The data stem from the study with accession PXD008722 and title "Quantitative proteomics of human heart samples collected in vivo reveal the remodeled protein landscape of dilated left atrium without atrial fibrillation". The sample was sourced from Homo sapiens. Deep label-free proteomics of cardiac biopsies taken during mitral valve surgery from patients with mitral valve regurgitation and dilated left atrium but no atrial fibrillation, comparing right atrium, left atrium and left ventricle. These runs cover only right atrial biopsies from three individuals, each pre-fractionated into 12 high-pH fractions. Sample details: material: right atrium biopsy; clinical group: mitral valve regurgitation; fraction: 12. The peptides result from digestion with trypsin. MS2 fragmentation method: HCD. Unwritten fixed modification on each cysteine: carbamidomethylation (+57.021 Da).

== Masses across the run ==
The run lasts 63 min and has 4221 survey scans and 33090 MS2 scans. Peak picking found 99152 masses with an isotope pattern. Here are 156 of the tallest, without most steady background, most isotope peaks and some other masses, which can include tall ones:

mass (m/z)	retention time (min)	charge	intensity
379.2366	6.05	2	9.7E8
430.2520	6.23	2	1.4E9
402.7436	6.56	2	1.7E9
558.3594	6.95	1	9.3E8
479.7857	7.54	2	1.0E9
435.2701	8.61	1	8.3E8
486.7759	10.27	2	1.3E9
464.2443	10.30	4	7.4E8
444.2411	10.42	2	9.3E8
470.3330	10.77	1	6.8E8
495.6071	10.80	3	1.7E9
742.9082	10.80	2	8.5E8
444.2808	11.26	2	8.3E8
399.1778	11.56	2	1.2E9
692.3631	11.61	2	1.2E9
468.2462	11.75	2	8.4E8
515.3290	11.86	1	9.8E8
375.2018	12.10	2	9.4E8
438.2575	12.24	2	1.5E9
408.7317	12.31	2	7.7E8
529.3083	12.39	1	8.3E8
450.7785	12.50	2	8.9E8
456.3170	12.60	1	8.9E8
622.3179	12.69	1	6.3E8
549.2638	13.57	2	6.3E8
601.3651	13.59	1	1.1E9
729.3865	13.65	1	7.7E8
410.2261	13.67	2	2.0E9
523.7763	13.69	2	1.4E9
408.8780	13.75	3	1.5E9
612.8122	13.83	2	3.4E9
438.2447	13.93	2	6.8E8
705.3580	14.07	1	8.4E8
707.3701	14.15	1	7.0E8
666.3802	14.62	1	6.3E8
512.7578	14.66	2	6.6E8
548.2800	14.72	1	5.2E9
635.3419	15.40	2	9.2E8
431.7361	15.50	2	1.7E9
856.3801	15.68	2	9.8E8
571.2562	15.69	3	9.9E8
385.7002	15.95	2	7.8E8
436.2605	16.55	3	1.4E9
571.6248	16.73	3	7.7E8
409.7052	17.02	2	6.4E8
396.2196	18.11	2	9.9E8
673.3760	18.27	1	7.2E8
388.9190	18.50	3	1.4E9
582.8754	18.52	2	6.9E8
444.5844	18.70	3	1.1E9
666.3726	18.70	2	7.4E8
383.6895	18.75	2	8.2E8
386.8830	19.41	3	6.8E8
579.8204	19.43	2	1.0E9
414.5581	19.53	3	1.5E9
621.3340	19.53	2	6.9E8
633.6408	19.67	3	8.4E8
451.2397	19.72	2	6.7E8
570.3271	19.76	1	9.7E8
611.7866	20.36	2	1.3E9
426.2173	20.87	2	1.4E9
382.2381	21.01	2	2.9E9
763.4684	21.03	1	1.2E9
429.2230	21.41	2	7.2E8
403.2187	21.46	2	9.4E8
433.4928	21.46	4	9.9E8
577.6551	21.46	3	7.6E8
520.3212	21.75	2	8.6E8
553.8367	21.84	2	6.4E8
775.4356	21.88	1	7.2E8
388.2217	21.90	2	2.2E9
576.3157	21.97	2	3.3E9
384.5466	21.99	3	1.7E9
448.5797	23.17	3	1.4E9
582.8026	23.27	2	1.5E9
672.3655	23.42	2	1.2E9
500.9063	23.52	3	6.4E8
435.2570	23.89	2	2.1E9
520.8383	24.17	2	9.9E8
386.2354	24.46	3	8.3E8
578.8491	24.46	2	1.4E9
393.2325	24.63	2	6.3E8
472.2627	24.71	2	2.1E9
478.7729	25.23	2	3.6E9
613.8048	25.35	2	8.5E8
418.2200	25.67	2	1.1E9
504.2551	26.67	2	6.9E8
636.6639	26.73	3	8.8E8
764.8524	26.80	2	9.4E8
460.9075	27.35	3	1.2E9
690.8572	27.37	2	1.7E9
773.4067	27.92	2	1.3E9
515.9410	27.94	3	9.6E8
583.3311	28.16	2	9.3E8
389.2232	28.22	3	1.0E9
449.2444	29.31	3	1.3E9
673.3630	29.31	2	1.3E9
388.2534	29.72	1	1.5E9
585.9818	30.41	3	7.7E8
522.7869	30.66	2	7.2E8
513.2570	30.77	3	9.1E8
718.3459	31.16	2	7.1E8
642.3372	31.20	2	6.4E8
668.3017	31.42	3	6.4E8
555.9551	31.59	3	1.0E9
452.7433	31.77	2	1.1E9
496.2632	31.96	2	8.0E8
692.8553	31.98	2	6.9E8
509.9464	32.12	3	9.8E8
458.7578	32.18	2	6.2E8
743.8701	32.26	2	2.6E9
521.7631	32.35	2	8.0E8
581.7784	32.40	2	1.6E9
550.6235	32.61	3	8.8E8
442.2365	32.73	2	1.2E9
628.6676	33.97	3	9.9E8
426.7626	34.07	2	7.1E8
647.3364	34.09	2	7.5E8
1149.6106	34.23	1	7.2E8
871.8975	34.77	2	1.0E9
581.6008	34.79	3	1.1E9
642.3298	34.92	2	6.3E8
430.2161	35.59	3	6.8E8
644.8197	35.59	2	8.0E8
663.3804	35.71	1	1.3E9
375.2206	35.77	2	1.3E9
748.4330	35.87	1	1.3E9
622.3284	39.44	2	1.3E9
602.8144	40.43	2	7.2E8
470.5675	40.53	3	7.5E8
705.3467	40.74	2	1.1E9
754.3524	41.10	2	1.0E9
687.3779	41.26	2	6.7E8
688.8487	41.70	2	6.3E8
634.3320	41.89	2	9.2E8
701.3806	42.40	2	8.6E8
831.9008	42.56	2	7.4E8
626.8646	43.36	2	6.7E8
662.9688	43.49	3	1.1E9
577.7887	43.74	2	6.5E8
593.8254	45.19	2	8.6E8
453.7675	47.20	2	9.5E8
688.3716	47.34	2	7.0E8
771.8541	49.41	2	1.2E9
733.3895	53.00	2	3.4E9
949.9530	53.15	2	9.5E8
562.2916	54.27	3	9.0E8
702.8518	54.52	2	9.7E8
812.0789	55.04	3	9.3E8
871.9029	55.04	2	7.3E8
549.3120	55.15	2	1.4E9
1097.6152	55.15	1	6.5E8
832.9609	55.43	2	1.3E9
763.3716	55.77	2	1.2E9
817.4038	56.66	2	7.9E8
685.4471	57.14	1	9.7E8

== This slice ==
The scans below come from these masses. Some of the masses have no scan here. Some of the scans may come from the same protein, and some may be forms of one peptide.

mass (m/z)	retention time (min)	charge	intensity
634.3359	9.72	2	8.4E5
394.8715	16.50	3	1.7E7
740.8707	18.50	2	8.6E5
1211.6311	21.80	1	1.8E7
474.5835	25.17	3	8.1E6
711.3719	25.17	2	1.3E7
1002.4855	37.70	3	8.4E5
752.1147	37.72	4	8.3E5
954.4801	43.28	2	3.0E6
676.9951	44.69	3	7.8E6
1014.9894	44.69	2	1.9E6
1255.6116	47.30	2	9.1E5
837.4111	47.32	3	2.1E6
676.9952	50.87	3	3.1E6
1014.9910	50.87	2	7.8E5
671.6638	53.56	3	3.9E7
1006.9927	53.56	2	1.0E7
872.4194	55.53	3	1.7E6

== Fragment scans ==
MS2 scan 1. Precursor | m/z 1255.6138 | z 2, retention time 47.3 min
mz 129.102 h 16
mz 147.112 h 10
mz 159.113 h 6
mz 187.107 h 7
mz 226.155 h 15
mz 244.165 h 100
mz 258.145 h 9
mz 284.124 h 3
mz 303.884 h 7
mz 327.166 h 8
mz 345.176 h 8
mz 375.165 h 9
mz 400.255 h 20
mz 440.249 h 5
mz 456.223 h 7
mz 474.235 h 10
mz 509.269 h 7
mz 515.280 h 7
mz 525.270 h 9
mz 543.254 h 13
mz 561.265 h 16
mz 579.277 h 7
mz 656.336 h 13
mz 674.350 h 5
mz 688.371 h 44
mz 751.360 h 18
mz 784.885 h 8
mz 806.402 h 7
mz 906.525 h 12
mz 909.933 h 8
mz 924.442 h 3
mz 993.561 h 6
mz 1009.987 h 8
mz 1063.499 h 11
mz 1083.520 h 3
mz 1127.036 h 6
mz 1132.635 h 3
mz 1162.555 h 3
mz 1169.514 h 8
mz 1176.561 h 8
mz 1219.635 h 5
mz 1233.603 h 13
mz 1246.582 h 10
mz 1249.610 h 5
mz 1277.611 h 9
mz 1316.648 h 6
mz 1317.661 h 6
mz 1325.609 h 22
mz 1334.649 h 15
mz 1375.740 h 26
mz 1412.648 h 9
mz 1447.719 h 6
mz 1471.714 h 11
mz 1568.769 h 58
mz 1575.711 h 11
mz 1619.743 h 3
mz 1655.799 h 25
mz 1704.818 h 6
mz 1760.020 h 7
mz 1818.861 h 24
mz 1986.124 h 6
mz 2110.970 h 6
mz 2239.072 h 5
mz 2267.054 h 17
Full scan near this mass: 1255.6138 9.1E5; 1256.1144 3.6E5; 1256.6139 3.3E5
Fragment assignments:
147.112	y1
244.165	y2
400.255	y4
515.280	y5
806.402	y7
1063.499	y9
1233.603	y11
1471.714	y13
1568.769	y14
784.885	y14(2+)
1655.799	y15
1818.861	y16
909.933	y16(2+)
1009.987	y18(2+)
1083.520	y19(2+)
1127.036	y20(2+)
1162.555	y21(2+)
187.107	b2
258.145	b3
345.176	b4
579.277	b6
1176.561	b11
1277.611	b12
1447.719	b14
1704.818	b16
2110.970	b19
2267.054	b21
129.102	y1-H2O
226.155	y2-H2O
327.166	b4-H2O
474.235	b5-H2O
561.265	b6-H2O
674.350	b7-H2O
924.442	b9-H2O
159.113	a2
1249.610	a12
2239.072	a21
Suggested sequence: SVASFSIYSPHTGIQEYQDGVPK - almost certain, 99%

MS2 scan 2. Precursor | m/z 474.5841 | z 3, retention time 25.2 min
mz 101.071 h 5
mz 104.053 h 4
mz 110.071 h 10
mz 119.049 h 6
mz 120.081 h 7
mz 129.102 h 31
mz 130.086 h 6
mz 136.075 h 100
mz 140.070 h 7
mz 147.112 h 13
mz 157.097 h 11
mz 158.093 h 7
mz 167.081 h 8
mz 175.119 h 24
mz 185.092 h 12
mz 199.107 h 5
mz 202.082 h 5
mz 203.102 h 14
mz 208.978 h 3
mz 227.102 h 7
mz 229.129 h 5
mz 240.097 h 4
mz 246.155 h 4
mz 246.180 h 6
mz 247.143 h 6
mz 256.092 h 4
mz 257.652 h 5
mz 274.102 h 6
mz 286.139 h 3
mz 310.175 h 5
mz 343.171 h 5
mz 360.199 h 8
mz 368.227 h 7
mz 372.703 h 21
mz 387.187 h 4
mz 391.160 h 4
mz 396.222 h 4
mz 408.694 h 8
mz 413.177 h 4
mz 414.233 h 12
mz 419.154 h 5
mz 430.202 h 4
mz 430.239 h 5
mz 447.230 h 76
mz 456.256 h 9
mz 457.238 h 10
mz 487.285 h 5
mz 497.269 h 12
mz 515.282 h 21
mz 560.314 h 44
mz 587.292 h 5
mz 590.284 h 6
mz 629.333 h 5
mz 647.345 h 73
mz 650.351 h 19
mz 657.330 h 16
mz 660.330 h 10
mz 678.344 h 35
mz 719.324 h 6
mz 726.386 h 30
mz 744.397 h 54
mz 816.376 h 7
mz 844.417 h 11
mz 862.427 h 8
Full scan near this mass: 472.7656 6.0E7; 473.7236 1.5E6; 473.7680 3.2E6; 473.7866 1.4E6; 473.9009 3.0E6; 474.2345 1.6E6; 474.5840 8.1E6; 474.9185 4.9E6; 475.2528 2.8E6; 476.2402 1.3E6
Fragment assignments:
175.119	y1
246.155	y2
360.199	y3
447.230	y4
560.314	y5
647.345	y6
744.397	y7
372.703	y7(2+)
414.233	b4
515.282	b5
678.344	b6
862.427	b8
158.093	y1-NH3
229.129	y2-NH3
343.171	y3-NH3
430.202	y4-NH3
629.333	y6-H2O
726.386	y7-H2O
396.222	b4-H2O
199.107	b4-NH3(2+)
497.269	b5-H2O
660.330	b6-H2O
844.417	b8-H2O
487.285	a5
650.351	a6
157.097	internal-PS-CO
167.081	internal-PS-H2O
185.092	internal-PS
202.082	internal-SN
256.092	internal-GDT-H2O
274.102	internal-GDT
286.139	internal-LGD
387.187	internal-LGDT
136.075	immonium Y
Suggested sequence: KLGDTYPSISNAR - almost certain, 99%

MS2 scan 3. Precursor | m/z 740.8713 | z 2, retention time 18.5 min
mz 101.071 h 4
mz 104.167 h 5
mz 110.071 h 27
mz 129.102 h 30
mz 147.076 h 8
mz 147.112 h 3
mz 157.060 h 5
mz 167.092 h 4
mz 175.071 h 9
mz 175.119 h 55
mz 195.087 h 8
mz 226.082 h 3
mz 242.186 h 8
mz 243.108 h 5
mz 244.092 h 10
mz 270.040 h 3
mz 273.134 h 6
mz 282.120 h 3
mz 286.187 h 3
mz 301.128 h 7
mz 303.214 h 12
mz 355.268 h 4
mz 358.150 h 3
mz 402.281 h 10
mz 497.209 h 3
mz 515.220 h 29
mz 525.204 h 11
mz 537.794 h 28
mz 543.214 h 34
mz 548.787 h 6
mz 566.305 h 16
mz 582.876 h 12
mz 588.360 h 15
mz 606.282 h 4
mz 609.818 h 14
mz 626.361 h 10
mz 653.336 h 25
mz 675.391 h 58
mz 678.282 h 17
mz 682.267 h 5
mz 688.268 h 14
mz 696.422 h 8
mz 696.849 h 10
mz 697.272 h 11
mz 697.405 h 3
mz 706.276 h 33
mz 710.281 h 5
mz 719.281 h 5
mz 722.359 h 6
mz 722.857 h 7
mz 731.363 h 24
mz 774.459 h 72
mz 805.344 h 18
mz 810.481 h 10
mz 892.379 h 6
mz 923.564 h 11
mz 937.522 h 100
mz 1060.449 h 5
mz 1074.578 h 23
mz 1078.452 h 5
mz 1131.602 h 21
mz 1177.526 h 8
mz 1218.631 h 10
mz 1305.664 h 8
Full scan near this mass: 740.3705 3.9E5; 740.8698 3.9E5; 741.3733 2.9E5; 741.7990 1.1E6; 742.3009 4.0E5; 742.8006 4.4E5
Fragment assignments:
175.119	y1
303.214	y2
402.281	y3
588.360	y4
675.391	y5
774.459	y6
937.522	y7
1074.578	y8
537.794	y8(2+)
1131.602	y9
566.305	y9(2+)
1218.631	y10
609.818	y10(2+)
1305.664	y11
653.336	y11(2+)
696.849	y12(2+)
175.071	b2
543.214	b6
706.276	b7
805.344	b8
892.379	b9
1078.452	b10
1177.526	b11
286.187	y2-NH3
157.060	b2-H2O
244.092	b3-H2O
525.204	b6-H2O
688.268	b7-H2O
1060.449	b10-H2O
147.076	a2
515.220	a6
678.282	a7
731.363	parent-H2O(2+)
167.092	internal-GH-CO
195.087	internal-GH
273.134	internal-HY-CO
282.120	internal-SGH
301.128	internal-HY
358.150	internal-GHY
110.071	immonium H
Suggested sequence: SSSSGHYVSWVKR picked at isotope +1 - almost certain, 99%

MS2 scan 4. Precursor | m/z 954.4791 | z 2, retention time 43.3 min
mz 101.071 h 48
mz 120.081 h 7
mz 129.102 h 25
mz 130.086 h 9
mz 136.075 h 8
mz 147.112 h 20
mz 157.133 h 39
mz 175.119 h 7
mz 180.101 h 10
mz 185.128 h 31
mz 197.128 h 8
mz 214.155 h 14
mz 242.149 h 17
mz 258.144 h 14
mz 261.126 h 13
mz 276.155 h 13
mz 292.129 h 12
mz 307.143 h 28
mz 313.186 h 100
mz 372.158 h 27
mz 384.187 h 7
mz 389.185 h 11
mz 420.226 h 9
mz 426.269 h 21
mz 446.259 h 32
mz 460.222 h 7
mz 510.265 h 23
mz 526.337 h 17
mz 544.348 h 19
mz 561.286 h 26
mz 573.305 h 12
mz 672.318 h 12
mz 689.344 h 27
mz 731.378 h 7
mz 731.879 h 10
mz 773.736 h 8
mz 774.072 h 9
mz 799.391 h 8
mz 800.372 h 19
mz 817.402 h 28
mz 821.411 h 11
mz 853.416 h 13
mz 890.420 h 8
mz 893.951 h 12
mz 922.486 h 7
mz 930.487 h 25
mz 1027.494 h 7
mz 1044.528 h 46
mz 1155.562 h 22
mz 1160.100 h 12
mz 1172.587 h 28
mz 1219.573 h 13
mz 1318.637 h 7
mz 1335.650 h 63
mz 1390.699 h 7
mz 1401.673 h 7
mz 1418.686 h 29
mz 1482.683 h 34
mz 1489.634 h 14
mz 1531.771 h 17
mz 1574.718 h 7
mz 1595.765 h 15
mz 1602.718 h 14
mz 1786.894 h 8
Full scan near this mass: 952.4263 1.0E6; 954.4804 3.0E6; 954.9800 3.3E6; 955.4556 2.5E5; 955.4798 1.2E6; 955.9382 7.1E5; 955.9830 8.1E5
Fragment assignments:
147.112	y1
276.155	y2
446.259	y4
561.286	y5
689.344	y6
817.402	y7
930.487	y8
1044.528	y9
1172.587	y10
1335.650	y11
1482.683	y12
1595.765	y13
185.128	b2
313.186	b3
426.269	b4
573.305	b5
129.102	y1-H2O
130.086	y1-NH3
258.144	y2-H2O
672.318	y6-NH3
799.391	y7-H2O
800.372	y7-NH3
1027.494	y9-NH3
1155.562	y10-NH3
1418.686	y12-CH4SO
1531.771	y13-CH4SO
853.416	y14-H2O(2+)
157.133	a2
214.155	internal-IQ-CO
242.149	internal-IQ
261.126	internal-IM[Oxidation]
292.129	internal-YQ
389.185	internal-QIM[Oxidation]
101.071	immonium Q
136.075	immonium Y
Suggested sequence: AIQIM[Oxidation]YQNLQQDGLEK - almost certain, 99%

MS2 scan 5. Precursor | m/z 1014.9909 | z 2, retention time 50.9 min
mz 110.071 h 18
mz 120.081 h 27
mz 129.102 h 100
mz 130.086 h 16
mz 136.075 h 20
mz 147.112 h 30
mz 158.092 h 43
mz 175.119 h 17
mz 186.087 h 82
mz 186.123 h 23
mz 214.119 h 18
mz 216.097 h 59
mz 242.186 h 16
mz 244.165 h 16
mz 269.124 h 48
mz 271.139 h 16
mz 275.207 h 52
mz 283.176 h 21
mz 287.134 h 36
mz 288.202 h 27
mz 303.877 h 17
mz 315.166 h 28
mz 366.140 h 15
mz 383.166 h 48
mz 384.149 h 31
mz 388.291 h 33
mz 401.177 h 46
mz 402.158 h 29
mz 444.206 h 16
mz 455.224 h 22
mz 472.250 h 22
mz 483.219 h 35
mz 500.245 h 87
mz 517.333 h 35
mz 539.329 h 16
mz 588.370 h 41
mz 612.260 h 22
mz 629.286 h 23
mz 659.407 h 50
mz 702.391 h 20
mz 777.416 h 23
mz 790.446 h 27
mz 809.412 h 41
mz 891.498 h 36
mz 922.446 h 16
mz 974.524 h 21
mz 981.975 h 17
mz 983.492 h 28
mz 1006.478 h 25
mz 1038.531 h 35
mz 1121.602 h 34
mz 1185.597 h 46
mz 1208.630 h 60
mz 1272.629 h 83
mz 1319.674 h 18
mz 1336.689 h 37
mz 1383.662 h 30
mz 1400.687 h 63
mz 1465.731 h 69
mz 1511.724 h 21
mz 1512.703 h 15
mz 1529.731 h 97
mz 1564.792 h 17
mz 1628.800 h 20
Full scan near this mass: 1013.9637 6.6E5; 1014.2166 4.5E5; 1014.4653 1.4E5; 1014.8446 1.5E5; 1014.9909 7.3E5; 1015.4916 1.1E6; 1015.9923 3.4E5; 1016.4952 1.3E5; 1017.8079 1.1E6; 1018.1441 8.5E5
Fragment assignments:
147.112	y1
275.207	y2
388.291	y3
517.333	y4
588.370	y5
659.407	y6
790.446	y7
891.498	y8
1038.531	y9
1185.597	y10
1272.629	y11
1400.687	y12
1529.731	y13
1628.800	y14
922.446	y16(2+)
186.087	b2
287.134	b3
401.177	b4
500.245	b5
629.286	b6
129.102	y1-H2O
130.086	y1-NH3
1121.602	y10-CH4SO
1208.630	y11-CH4SO
1336.689	y12-CH4SO
1383.662	y12-NH3
1465.731	y13-CH4SO
1511.724	y13-H2O
1512.703	y13-NH3
1564.792	y14-CH4SO
269.124	b3-H2O
383.166	b4-H2O
384.149	b4-NH3
483.219	b5-NH3
612.260	b6-NH3
158.092	a2
472.250	a5
1006.478	parent-NH3(2+)
186.123	internal-NV-CO
214.119	internal-NV
216.097	internal-TN
242.186	internal-IK
315.166	internal-TNV
444.206	internal-TNVE
120.081	immonium F
Suggested sequence: NATNVEQSFM[Oxidation]TMAAEIKK - almost certain, 99%

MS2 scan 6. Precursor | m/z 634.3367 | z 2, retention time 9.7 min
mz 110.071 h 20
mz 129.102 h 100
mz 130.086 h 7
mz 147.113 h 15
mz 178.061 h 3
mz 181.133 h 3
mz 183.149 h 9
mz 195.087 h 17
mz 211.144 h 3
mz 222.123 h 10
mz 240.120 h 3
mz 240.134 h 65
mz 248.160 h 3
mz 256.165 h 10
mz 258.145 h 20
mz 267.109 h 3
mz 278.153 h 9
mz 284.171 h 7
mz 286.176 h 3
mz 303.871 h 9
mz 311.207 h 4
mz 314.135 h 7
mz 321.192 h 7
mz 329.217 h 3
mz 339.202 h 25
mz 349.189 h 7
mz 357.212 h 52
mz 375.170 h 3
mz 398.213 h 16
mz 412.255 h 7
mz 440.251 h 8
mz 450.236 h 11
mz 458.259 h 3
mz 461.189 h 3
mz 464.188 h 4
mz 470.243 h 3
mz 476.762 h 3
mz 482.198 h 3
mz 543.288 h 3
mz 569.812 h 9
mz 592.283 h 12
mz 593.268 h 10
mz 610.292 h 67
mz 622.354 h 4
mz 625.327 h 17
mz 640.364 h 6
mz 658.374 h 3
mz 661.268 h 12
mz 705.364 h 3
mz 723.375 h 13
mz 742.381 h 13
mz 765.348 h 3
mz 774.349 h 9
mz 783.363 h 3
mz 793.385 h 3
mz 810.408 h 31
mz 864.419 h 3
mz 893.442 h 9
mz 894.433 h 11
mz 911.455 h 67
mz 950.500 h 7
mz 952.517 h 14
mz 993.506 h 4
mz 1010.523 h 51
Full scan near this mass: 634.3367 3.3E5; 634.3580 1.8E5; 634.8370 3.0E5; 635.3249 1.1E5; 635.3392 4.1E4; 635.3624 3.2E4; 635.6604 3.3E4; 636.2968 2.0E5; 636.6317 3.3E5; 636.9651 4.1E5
Fragment assignments:
147.113	y1
284.171	y2
398.213	y3
610.292	y5
723.375	y6
810.408	y7
911.455	y8
1010.523	y9
569.812	y10(2+)
258.145	b2
357.212	b3
458.259	b4
658.374	b6
129.102	y1-H2O
130.086	y1-NH3
592.283	y5-H2O
593.268	y5-NH3
705.364	y6-H2O
793.385	y7-NH3
893.442	y8-H2O
894.433	y8-NH3
993.506	y9-NH3
240.134	b2-H2O
339.202	b3-H2O
440.251	b4-H2O
640.364	b6-H2O
329.217	a3
625.327	parent-H2O(2+)
183.149	internal-LP-CO
211.144	internal-LP
464.188	internal-PDNH
110.071	immonium H
Suggested sequence: EKVTSLPDNHK - almost certain, 99%

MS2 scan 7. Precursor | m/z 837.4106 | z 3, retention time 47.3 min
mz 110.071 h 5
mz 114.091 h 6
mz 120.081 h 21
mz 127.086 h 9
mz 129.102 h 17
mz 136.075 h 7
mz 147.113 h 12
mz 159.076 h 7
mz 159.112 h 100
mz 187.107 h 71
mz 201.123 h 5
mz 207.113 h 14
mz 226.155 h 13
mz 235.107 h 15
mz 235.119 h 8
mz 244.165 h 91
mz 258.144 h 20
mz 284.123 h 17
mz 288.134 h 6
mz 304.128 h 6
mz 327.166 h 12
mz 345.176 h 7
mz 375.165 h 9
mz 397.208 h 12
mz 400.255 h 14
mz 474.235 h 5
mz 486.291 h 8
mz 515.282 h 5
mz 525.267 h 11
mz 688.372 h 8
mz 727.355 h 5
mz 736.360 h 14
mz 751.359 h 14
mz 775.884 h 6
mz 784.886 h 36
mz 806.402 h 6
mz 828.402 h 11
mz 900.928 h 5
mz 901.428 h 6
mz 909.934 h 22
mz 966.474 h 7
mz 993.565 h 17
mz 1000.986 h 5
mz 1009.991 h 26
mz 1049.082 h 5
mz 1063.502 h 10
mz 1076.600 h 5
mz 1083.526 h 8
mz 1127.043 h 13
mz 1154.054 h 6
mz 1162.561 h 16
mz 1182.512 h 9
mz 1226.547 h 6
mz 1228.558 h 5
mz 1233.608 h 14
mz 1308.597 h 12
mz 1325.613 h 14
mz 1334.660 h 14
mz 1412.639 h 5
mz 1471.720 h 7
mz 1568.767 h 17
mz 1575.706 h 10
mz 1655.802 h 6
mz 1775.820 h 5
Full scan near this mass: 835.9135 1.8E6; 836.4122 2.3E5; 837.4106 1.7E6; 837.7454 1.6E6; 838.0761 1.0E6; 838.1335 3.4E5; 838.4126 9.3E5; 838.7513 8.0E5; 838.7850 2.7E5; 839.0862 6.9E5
The same neutral mass as scan 1, in a different charge state and at about the same time. Recurring here: that scan's y14, y14(2+), y15, y16(2+), y18(2+), y19(2+), y20(2+) and y21(2+).
Fragment assignments:
147.113	y1
244.165	y2
400.255	y4
515.282	y5
806.402	y7
1063.502	y9
1233.608	y11
1471.720	y13
736.360	y13(2+)
1568.767	y14
784.886	y14(2+)
1655.802	y15
828.402	y15(2+)
909.934	y16(2+)
966.474	y17(2+)
1009.991	y18(2+)
1083.526	y19(2+)
1127.043	y20(2+)
1162.561	y21(2+)
187.107	b2
258.144	b3
345.176	b4
129.102	y1-H2O
226.155	y2-H2O
727.355	y13-H2O(2+)
775.884	y14-H2O(2+)
900.928	y16-H2O(2+)
901.428	y16-NH3(2+)
1000.986	y18-H2O(2+)
1154.054	y21-NH3(2+)
327.166	b4-H2O
474.235	b5-H2O
159.112	a2
159.076	internal-AS
201.123	internal-SI
207.113	internal-SF-CO
235.107	internal-SF
235.119	internal-PH
110.071	immonium H
120.081	immonium F
136.075	immonium Y
Suggested sequence: SVASFSIYSPHTGIQEYQDGVPK - almost certain, 99%

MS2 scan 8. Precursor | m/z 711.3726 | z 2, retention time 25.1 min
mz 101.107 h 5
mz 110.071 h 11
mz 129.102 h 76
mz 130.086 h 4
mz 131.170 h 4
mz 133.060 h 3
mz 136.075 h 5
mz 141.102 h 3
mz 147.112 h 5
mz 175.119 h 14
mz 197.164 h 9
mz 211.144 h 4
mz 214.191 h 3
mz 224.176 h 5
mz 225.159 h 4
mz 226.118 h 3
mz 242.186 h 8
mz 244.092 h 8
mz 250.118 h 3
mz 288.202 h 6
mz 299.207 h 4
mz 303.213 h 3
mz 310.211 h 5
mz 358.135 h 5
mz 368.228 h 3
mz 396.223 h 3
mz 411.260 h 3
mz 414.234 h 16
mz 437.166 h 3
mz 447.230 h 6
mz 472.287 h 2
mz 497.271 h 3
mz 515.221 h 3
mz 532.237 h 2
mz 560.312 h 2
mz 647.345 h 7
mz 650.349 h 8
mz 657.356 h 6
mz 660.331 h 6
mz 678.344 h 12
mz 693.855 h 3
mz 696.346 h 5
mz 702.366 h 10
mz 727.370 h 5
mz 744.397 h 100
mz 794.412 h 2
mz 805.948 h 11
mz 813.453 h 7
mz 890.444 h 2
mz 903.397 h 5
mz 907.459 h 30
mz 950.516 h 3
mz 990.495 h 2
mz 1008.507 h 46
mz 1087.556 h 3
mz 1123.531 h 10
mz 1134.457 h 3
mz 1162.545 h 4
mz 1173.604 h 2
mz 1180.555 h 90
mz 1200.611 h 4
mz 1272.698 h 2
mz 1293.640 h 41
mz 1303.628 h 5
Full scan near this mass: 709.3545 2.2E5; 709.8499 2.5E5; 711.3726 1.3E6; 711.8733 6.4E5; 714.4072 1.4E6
The same neutral mass as scan 2, at another charge and at about the same time. Recurring here: scan 2's b4, b6, y1, y4, y5, y6 and y7.
Fragment assignments:
175.119	y1
447.230	y4
560.312	y5
647.345	y6
744.397	y7
907.459	y8
1008.507	y9
1123.531	y10
1180.555	y11
1293.640	y12
242.186	b2
299.207	b3
414.234	b4
678.344	b6
727.370	y7-NH3
990.495	y9-H2O
1162.545	y11-H2O
224.176	b2-H2O
225.159	b2-NH3
396.223	b4-H2O
497.271	b5-H2O
660.331	b6-H2O
101.107	a1
214.191	a2
650.349	a6
702.366	parent-H2O(2+)
437.166	internal-GDTY
136.075	immonium Y
Suggested sequence: KLGDTYPSISNAR - almost certain, 99%

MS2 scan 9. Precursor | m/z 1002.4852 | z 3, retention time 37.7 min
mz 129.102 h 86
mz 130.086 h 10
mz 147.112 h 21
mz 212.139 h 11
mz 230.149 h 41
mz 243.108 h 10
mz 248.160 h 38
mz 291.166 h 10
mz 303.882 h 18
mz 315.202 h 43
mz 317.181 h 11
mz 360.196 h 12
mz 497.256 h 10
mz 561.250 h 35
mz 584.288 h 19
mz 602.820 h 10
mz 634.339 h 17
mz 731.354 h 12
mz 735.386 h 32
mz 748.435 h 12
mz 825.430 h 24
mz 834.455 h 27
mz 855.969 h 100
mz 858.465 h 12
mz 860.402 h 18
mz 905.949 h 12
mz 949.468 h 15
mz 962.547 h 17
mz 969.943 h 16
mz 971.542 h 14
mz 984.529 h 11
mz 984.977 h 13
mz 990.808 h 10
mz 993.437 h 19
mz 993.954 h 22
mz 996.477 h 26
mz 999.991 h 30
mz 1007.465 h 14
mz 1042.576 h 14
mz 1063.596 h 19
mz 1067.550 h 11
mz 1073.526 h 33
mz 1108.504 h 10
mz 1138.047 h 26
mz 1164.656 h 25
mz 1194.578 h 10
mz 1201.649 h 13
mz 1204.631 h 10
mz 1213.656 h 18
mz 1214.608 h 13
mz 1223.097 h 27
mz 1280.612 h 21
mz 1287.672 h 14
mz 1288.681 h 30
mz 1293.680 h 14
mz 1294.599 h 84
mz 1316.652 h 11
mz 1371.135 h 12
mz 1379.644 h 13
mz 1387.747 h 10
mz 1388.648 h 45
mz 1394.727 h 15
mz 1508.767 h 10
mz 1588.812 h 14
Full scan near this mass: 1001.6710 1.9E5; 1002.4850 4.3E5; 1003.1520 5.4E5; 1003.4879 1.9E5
Fragment assignments:
147.112	y1
248.160	y2
634.339	y6
735.386	y7
834.455	y8
962.547	y9
1063.596	y10
1293.680	y12
1394.727	y13
1508.767	y14
905.949	y18(2+)
949.468	y19(2+)
999.991	y20(2+)
1073.526	y21(2+)
1138.047	y22(2+)
1194.578	y23(2+)
1223.097	y24(2+)
1280.612	y25(2+)
1388.648	y27(2+)
230.149	b2
317.181	b3
561.250	b5
731.354	b7
860.402	b8
1007.465	b9
1108.504	b10
1379.644	b27(2+)
129.102	y1-H2O
130.086	y1-NH3
212.139	b2-H2O
1371.135	b27-NH3(2+)
996.477	parent-H2O(3+)
Suggested sequence: TKSEN[Deamidated]GLEFTSSGSANTETTKVTGSLETK - almost certain, 99%

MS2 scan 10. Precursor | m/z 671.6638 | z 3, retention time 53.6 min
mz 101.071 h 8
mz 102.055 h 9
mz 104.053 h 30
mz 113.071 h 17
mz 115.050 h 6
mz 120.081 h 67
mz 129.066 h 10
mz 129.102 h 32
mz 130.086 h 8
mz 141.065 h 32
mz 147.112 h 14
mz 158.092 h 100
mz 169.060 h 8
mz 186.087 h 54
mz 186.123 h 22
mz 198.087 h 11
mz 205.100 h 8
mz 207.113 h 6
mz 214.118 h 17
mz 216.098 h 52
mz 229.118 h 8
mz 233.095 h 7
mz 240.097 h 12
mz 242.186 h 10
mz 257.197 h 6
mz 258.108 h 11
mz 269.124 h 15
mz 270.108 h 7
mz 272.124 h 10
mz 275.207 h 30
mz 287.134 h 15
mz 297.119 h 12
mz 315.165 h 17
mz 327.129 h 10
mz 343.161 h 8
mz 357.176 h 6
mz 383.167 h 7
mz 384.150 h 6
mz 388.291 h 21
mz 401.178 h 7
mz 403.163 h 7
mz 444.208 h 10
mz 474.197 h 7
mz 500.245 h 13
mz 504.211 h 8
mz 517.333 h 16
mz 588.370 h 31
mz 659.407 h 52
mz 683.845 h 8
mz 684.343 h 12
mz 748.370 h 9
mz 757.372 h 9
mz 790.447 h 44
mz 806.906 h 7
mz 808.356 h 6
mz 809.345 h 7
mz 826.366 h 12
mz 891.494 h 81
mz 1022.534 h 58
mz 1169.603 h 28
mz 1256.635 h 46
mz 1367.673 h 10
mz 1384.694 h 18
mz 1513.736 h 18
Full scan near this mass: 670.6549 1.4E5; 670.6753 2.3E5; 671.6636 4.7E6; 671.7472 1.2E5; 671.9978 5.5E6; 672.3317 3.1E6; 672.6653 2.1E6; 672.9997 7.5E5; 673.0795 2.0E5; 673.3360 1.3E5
Against scan 5, the neutral mass is about 16.00 Da lighter. The peaks in common include scan 5's y1, y2, y3, y4, y5, y6, y7 and y8. Shifted by that mass: scan 5's y9 to 1022.534, y10 to 1169.603, y11 to 1256.635, y12 to 1384.694, y13 to 1513.736.
Fragment assignments:
147.112	y1
275.207	y2
388.291	y3
517.333	y4
588.370	y5
659.407	y6
790.447	y7
891.494	y8
1022.534	y9
1169.603	y10
1256.635	y11
1384.694	y12
1513.736	y13
757.372	y13(2+)
806.906	y14(2+)
186.087	b2
287.134	b3
401.178	b4
500.245	b5
129.102	y1-H2O
130.086	y1-NH3
257.197	y2-H2O
1367.673	y12-NH3
683.845	y12-H2O(2+)
684.343	y12-NH3(2+)
748.370	y13-H2O(2+)
169.060	b2-NH3
269.124	b3-H2O
270.108	b3-NH3
383.167	b4-H2O
384.150	b4-NH3
826.366	b8-H2O
158.092	a2
186.123	internal-NV-CO
198.087	internal-TN-H2O
205.100	internal-MT-CO
214.118	internal-NV
216.098	internal-TN
229.118	internal-VE
233.095	internal-MT
240.097	internal-EQ-H2O
242.186	internal-IK
258.108	internal-EQ
272.124	internal-AAE
315.165	internal-TNV
343.161	internal-NVE
357.176	internal-VEQ
403.163	internal-MAAE
444.208	internal-TNVE
101.071	immonium Q
102.055	immonium E
104.053	immonium M
120.081	immonium F
Suggested sequence: NATNVEQSFMTMAAEIKK - almost certain, 99%

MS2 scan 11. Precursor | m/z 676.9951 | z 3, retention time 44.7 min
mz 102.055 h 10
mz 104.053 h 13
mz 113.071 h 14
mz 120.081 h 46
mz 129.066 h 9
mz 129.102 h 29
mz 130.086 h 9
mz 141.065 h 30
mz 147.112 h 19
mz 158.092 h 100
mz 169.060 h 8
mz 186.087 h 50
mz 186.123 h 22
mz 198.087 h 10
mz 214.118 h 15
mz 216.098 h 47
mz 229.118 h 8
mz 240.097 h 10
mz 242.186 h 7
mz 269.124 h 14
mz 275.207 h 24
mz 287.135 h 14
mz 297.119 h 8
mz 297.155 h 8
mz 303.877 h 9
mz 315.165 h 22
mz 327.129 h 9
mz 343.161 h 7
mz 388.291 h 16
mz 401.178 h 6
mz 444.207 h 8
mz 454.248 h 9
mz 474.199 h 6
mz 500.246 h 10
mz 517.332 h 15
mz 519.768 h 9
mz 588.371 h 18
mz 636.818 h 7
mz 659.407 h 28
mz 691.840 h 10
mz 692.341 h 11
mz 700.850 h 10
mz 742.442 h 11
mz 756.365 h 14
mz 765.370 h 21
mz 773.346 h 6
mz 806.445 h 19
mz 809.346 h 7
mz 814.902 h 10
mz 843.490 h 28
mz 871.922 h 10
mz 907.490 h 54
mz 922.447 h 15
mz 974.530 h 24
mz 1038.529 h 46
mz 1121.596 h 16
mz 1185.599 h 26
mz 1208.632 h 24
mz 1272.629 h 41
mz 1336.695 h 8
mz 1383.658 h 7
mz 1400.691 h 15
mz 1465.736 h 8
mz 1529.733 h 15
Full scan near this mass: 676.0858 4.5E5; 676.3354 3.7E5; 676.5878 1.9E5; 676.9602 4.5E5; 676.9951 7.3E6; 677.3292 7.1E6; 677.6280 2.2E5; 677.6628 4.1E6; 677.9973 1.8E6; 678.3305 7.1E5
Same neutral mass as scan 5, at another charge, but 6 min earlier. A modification may sit on another residue here, which would move the fragments between the two sites. The peaks in common include that scan's y5, y6, y9, y10, y11, y12, y13 and y16(2+).
Fragment assignments:
147.112	y1
275.207	y2
388.291	y3
517.332	y4
588.371	y5
659.407	y6
806.445	y7
907.490	y8
454.248	y8(2+)
1038.529	y9
519.768	y9(2+)
1185.599	y10
1272.629	y11
636.818	y11(2+)
1400.691	y12
700.850	y12(2+)
1529.733	y13
765.370	y13(2+)
814.902	y14(2+)
871.922	y15(2+)
922.447	y16(2+)
186.087	b2
287.135	b3
401.178	b4
500.246	b5
129.102	y1-H2O
130.086	y1-NH3
742.442	y7-CH4SO
843.490	y8-CH4SO
974.530	y9-CH4SO
1121.596	y10-CH4SO
1208.632	y11-CH4SO
1336.695	y12-CH4SO
1383.658	y12-NH3
691.840	y12-H2O(2+)
692.341	y12-NH3(2+)
1465.736	y13-CH4SO
756.365	y13-H2O(2+)
169.060	b2-NH3
269.124	b3-H2O
158.092	a2
186.123	internal-NV-CO
198.087	internal-TN-H2O
214.118	internal-NV
216.098	internal-TN
229.118	internal-VE
242.186	internal-IK
297.155	internal-TNV-H2O
315.165	internal-TNV
343.161	internal-NVE
444.207	internal-TNVE
102.055	immonium E
104.053	immonium M
120.081	immonium F
Suggested sequence: NATNVEQSFMTM[Oxidation]AAEIKK - almost certain, 99%

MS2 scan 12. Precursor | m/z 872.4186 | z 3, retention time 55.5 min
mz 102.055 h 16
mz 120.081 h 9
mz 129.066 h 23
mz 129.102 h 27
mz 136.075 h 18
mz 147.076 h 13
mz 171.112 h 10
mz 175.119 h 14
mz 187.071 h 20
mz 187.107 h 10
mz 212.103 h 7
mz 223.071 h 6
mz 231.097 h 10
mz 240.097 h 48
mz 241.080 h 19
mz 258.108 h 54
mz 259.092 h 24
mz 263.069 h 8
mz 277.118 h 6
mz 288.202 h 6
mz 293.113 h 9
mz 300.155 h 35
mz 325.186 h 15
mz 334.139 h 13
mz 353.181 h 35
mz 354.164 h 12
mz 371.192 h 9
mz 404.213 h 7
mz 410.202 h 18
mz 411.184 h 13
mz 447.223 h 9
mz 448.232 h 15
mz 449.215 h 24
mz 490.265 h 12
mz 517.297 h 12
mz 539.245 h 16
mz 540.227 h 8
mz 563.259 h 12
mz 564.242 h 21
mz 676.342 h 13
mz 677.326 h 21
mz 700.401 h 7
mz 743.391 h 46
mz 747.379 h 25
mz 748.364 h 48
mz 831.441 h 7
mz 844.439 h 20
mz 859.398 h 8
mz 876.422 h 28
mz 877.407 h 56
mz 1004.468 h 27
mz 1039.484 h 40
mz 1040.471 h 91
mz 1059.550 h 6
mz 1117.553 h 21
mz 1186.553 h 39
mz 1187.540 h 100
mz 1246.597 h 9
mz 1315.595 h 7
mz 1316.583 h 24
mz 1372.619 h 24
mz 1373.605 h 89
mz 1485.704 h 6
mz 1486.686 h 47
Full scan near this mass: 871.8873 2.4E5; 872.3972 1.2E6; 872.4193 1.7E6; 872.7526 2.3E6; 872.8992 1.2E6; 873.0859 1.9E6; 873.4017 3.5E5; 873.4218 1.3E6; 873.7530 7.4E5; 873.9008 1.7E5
Fragment assignments:
404.213	y3
517.297	y4
743.391	y6
844.439	y7
1004.468	y8
1117.553	y9
1246.597	y10
490.265	b4
700.401	b6
831.441	b7
1059.550	b9
129.102	y1-H2O
325.186	b3-H2O
877.407	b14-H2O(2+)
187.107	a2
102.055	immonium E
120.081	immonium F
136.075	immonium Y
Suggested sequence: DVKFPLMLDM[Oxidation]YELCTPELQEK - almost certain, 98%
Another precursor seems to contribute: EQLGEFYEALDCLR/2 at m/z 871.91, with y1 175.119, b2 258.108, y2 288.202, b3 371.192, y3 448.232, y4 563.259, y5 676.342, y6 747.379, y7 876.422, y8 1039.484, y9 1186.553, y10 1315.595, y11 1372.619, y12 1485.704

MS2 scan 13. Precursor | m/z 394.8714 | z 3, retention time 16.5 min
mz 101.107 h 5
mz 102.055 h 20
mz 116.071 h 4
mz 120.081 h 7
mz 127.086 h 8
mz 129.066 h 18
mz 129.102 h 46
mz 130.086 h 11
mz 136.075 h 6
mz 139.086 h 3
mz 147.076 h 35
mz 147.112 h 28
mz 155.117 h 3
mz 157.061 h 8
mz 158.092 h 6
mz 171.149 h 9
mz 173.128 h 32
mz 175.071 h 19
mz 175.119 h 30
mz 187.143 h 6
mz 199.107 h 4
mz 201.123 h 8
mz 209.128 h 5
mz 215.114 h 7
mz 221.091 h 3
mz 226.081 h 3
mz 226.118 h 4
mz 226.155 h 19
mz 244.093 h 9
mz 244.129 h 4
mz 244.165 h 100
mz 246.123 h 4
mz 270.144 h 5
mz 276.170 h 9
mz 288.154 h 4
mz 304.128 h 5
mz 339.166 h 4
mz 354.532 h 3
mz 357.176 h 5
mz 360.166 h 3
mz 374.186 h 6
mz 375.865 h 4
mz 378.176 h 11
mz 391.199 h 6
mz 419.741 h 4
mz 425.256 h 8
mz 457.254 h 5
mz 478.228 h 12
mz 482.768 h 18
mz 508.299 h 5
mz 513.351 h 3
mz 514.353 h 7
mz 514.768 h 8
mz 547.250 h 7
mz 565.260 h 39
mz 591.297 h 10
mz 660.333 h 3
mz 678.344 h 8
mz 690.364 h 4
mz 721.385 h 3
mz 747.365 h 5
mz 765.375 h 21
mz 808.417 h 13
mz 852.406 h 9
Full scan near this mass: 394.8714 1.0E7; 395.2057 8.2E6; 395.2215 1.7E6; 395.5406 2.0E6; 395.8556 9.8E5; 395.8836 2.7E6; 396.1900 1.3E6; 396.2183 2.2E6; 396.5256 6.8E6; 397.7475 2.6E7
Fragment assignments: none
Suggested sequence: not identified

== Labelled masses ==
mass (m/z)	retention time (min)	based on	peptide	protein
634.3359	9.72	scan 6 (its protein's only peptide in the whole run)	EKVTSLPDNHK	MAIP1 (rests on one peptide)
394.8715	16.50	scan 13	unknown	-
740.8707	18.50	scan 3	SSSSGHYVSWVKR picked at isotope +1	USP14
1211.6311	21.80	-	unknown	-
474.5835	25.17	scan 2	KLGDTYPSISNAR	RNPEP
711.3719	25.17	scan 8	KLGDTYPSISNAR	RNPEP
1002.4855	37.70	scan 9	TKSEN[Deamidated]GLEFTSSGSANTETTKVTGSLETK	VDAC1
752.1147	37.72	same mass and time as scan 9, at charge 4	TKSEN[Deamidated]GLEFTSSGSANTETTKVTGSLETK	VDAC1
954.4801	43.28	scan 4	AIQIM[Oxidation]YQNLQQDGLEK	CPQ
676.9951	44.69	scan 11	NATNVEQSFMTM[Oxidation]AAEIKK	RAB1A
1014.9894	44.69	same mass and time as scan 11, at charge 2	NATNVEQSFMTM[Oxidation]AAEIKK	RAB1A
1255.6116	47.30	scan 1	SVASFSIYSPHTGIQEYQDGVPK	CPQ
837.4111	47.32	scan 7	SVASFSIYSPHTGIQEYQDGVPK	CPQ
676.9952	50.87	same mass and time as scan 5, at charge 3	NATNVEQSFM[Oxidation]TMAAEIKK	RAB1A
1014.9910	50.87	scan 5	NATNVEQSFM[Oxidation]TMAAEIKK	RAB1A
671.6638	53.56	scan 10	NATNVEQSFMTMAAEIKK	RAB1A
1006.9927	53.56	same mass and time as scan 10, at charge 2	NATNVEQSFMTMAAEIKK	RAB1A
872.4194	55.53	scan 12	DVKFPLMLDM[Oxidation]YELCTPELQEK	USP14

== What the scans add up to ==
- Scans 1, 4 and 7: 2 peptides of Carboxypeptidase Q (CPQ, Q9Y646). These scans cover residues 87-102 and 206-228 of its 472 residues.
- Scans 3 and 12: 2 peptides of Ubiquitin carboxyl-terminal hydrolase 14 (USP14, P54578). These scans cover residues 346-366 and 430-442 of its 494 residues.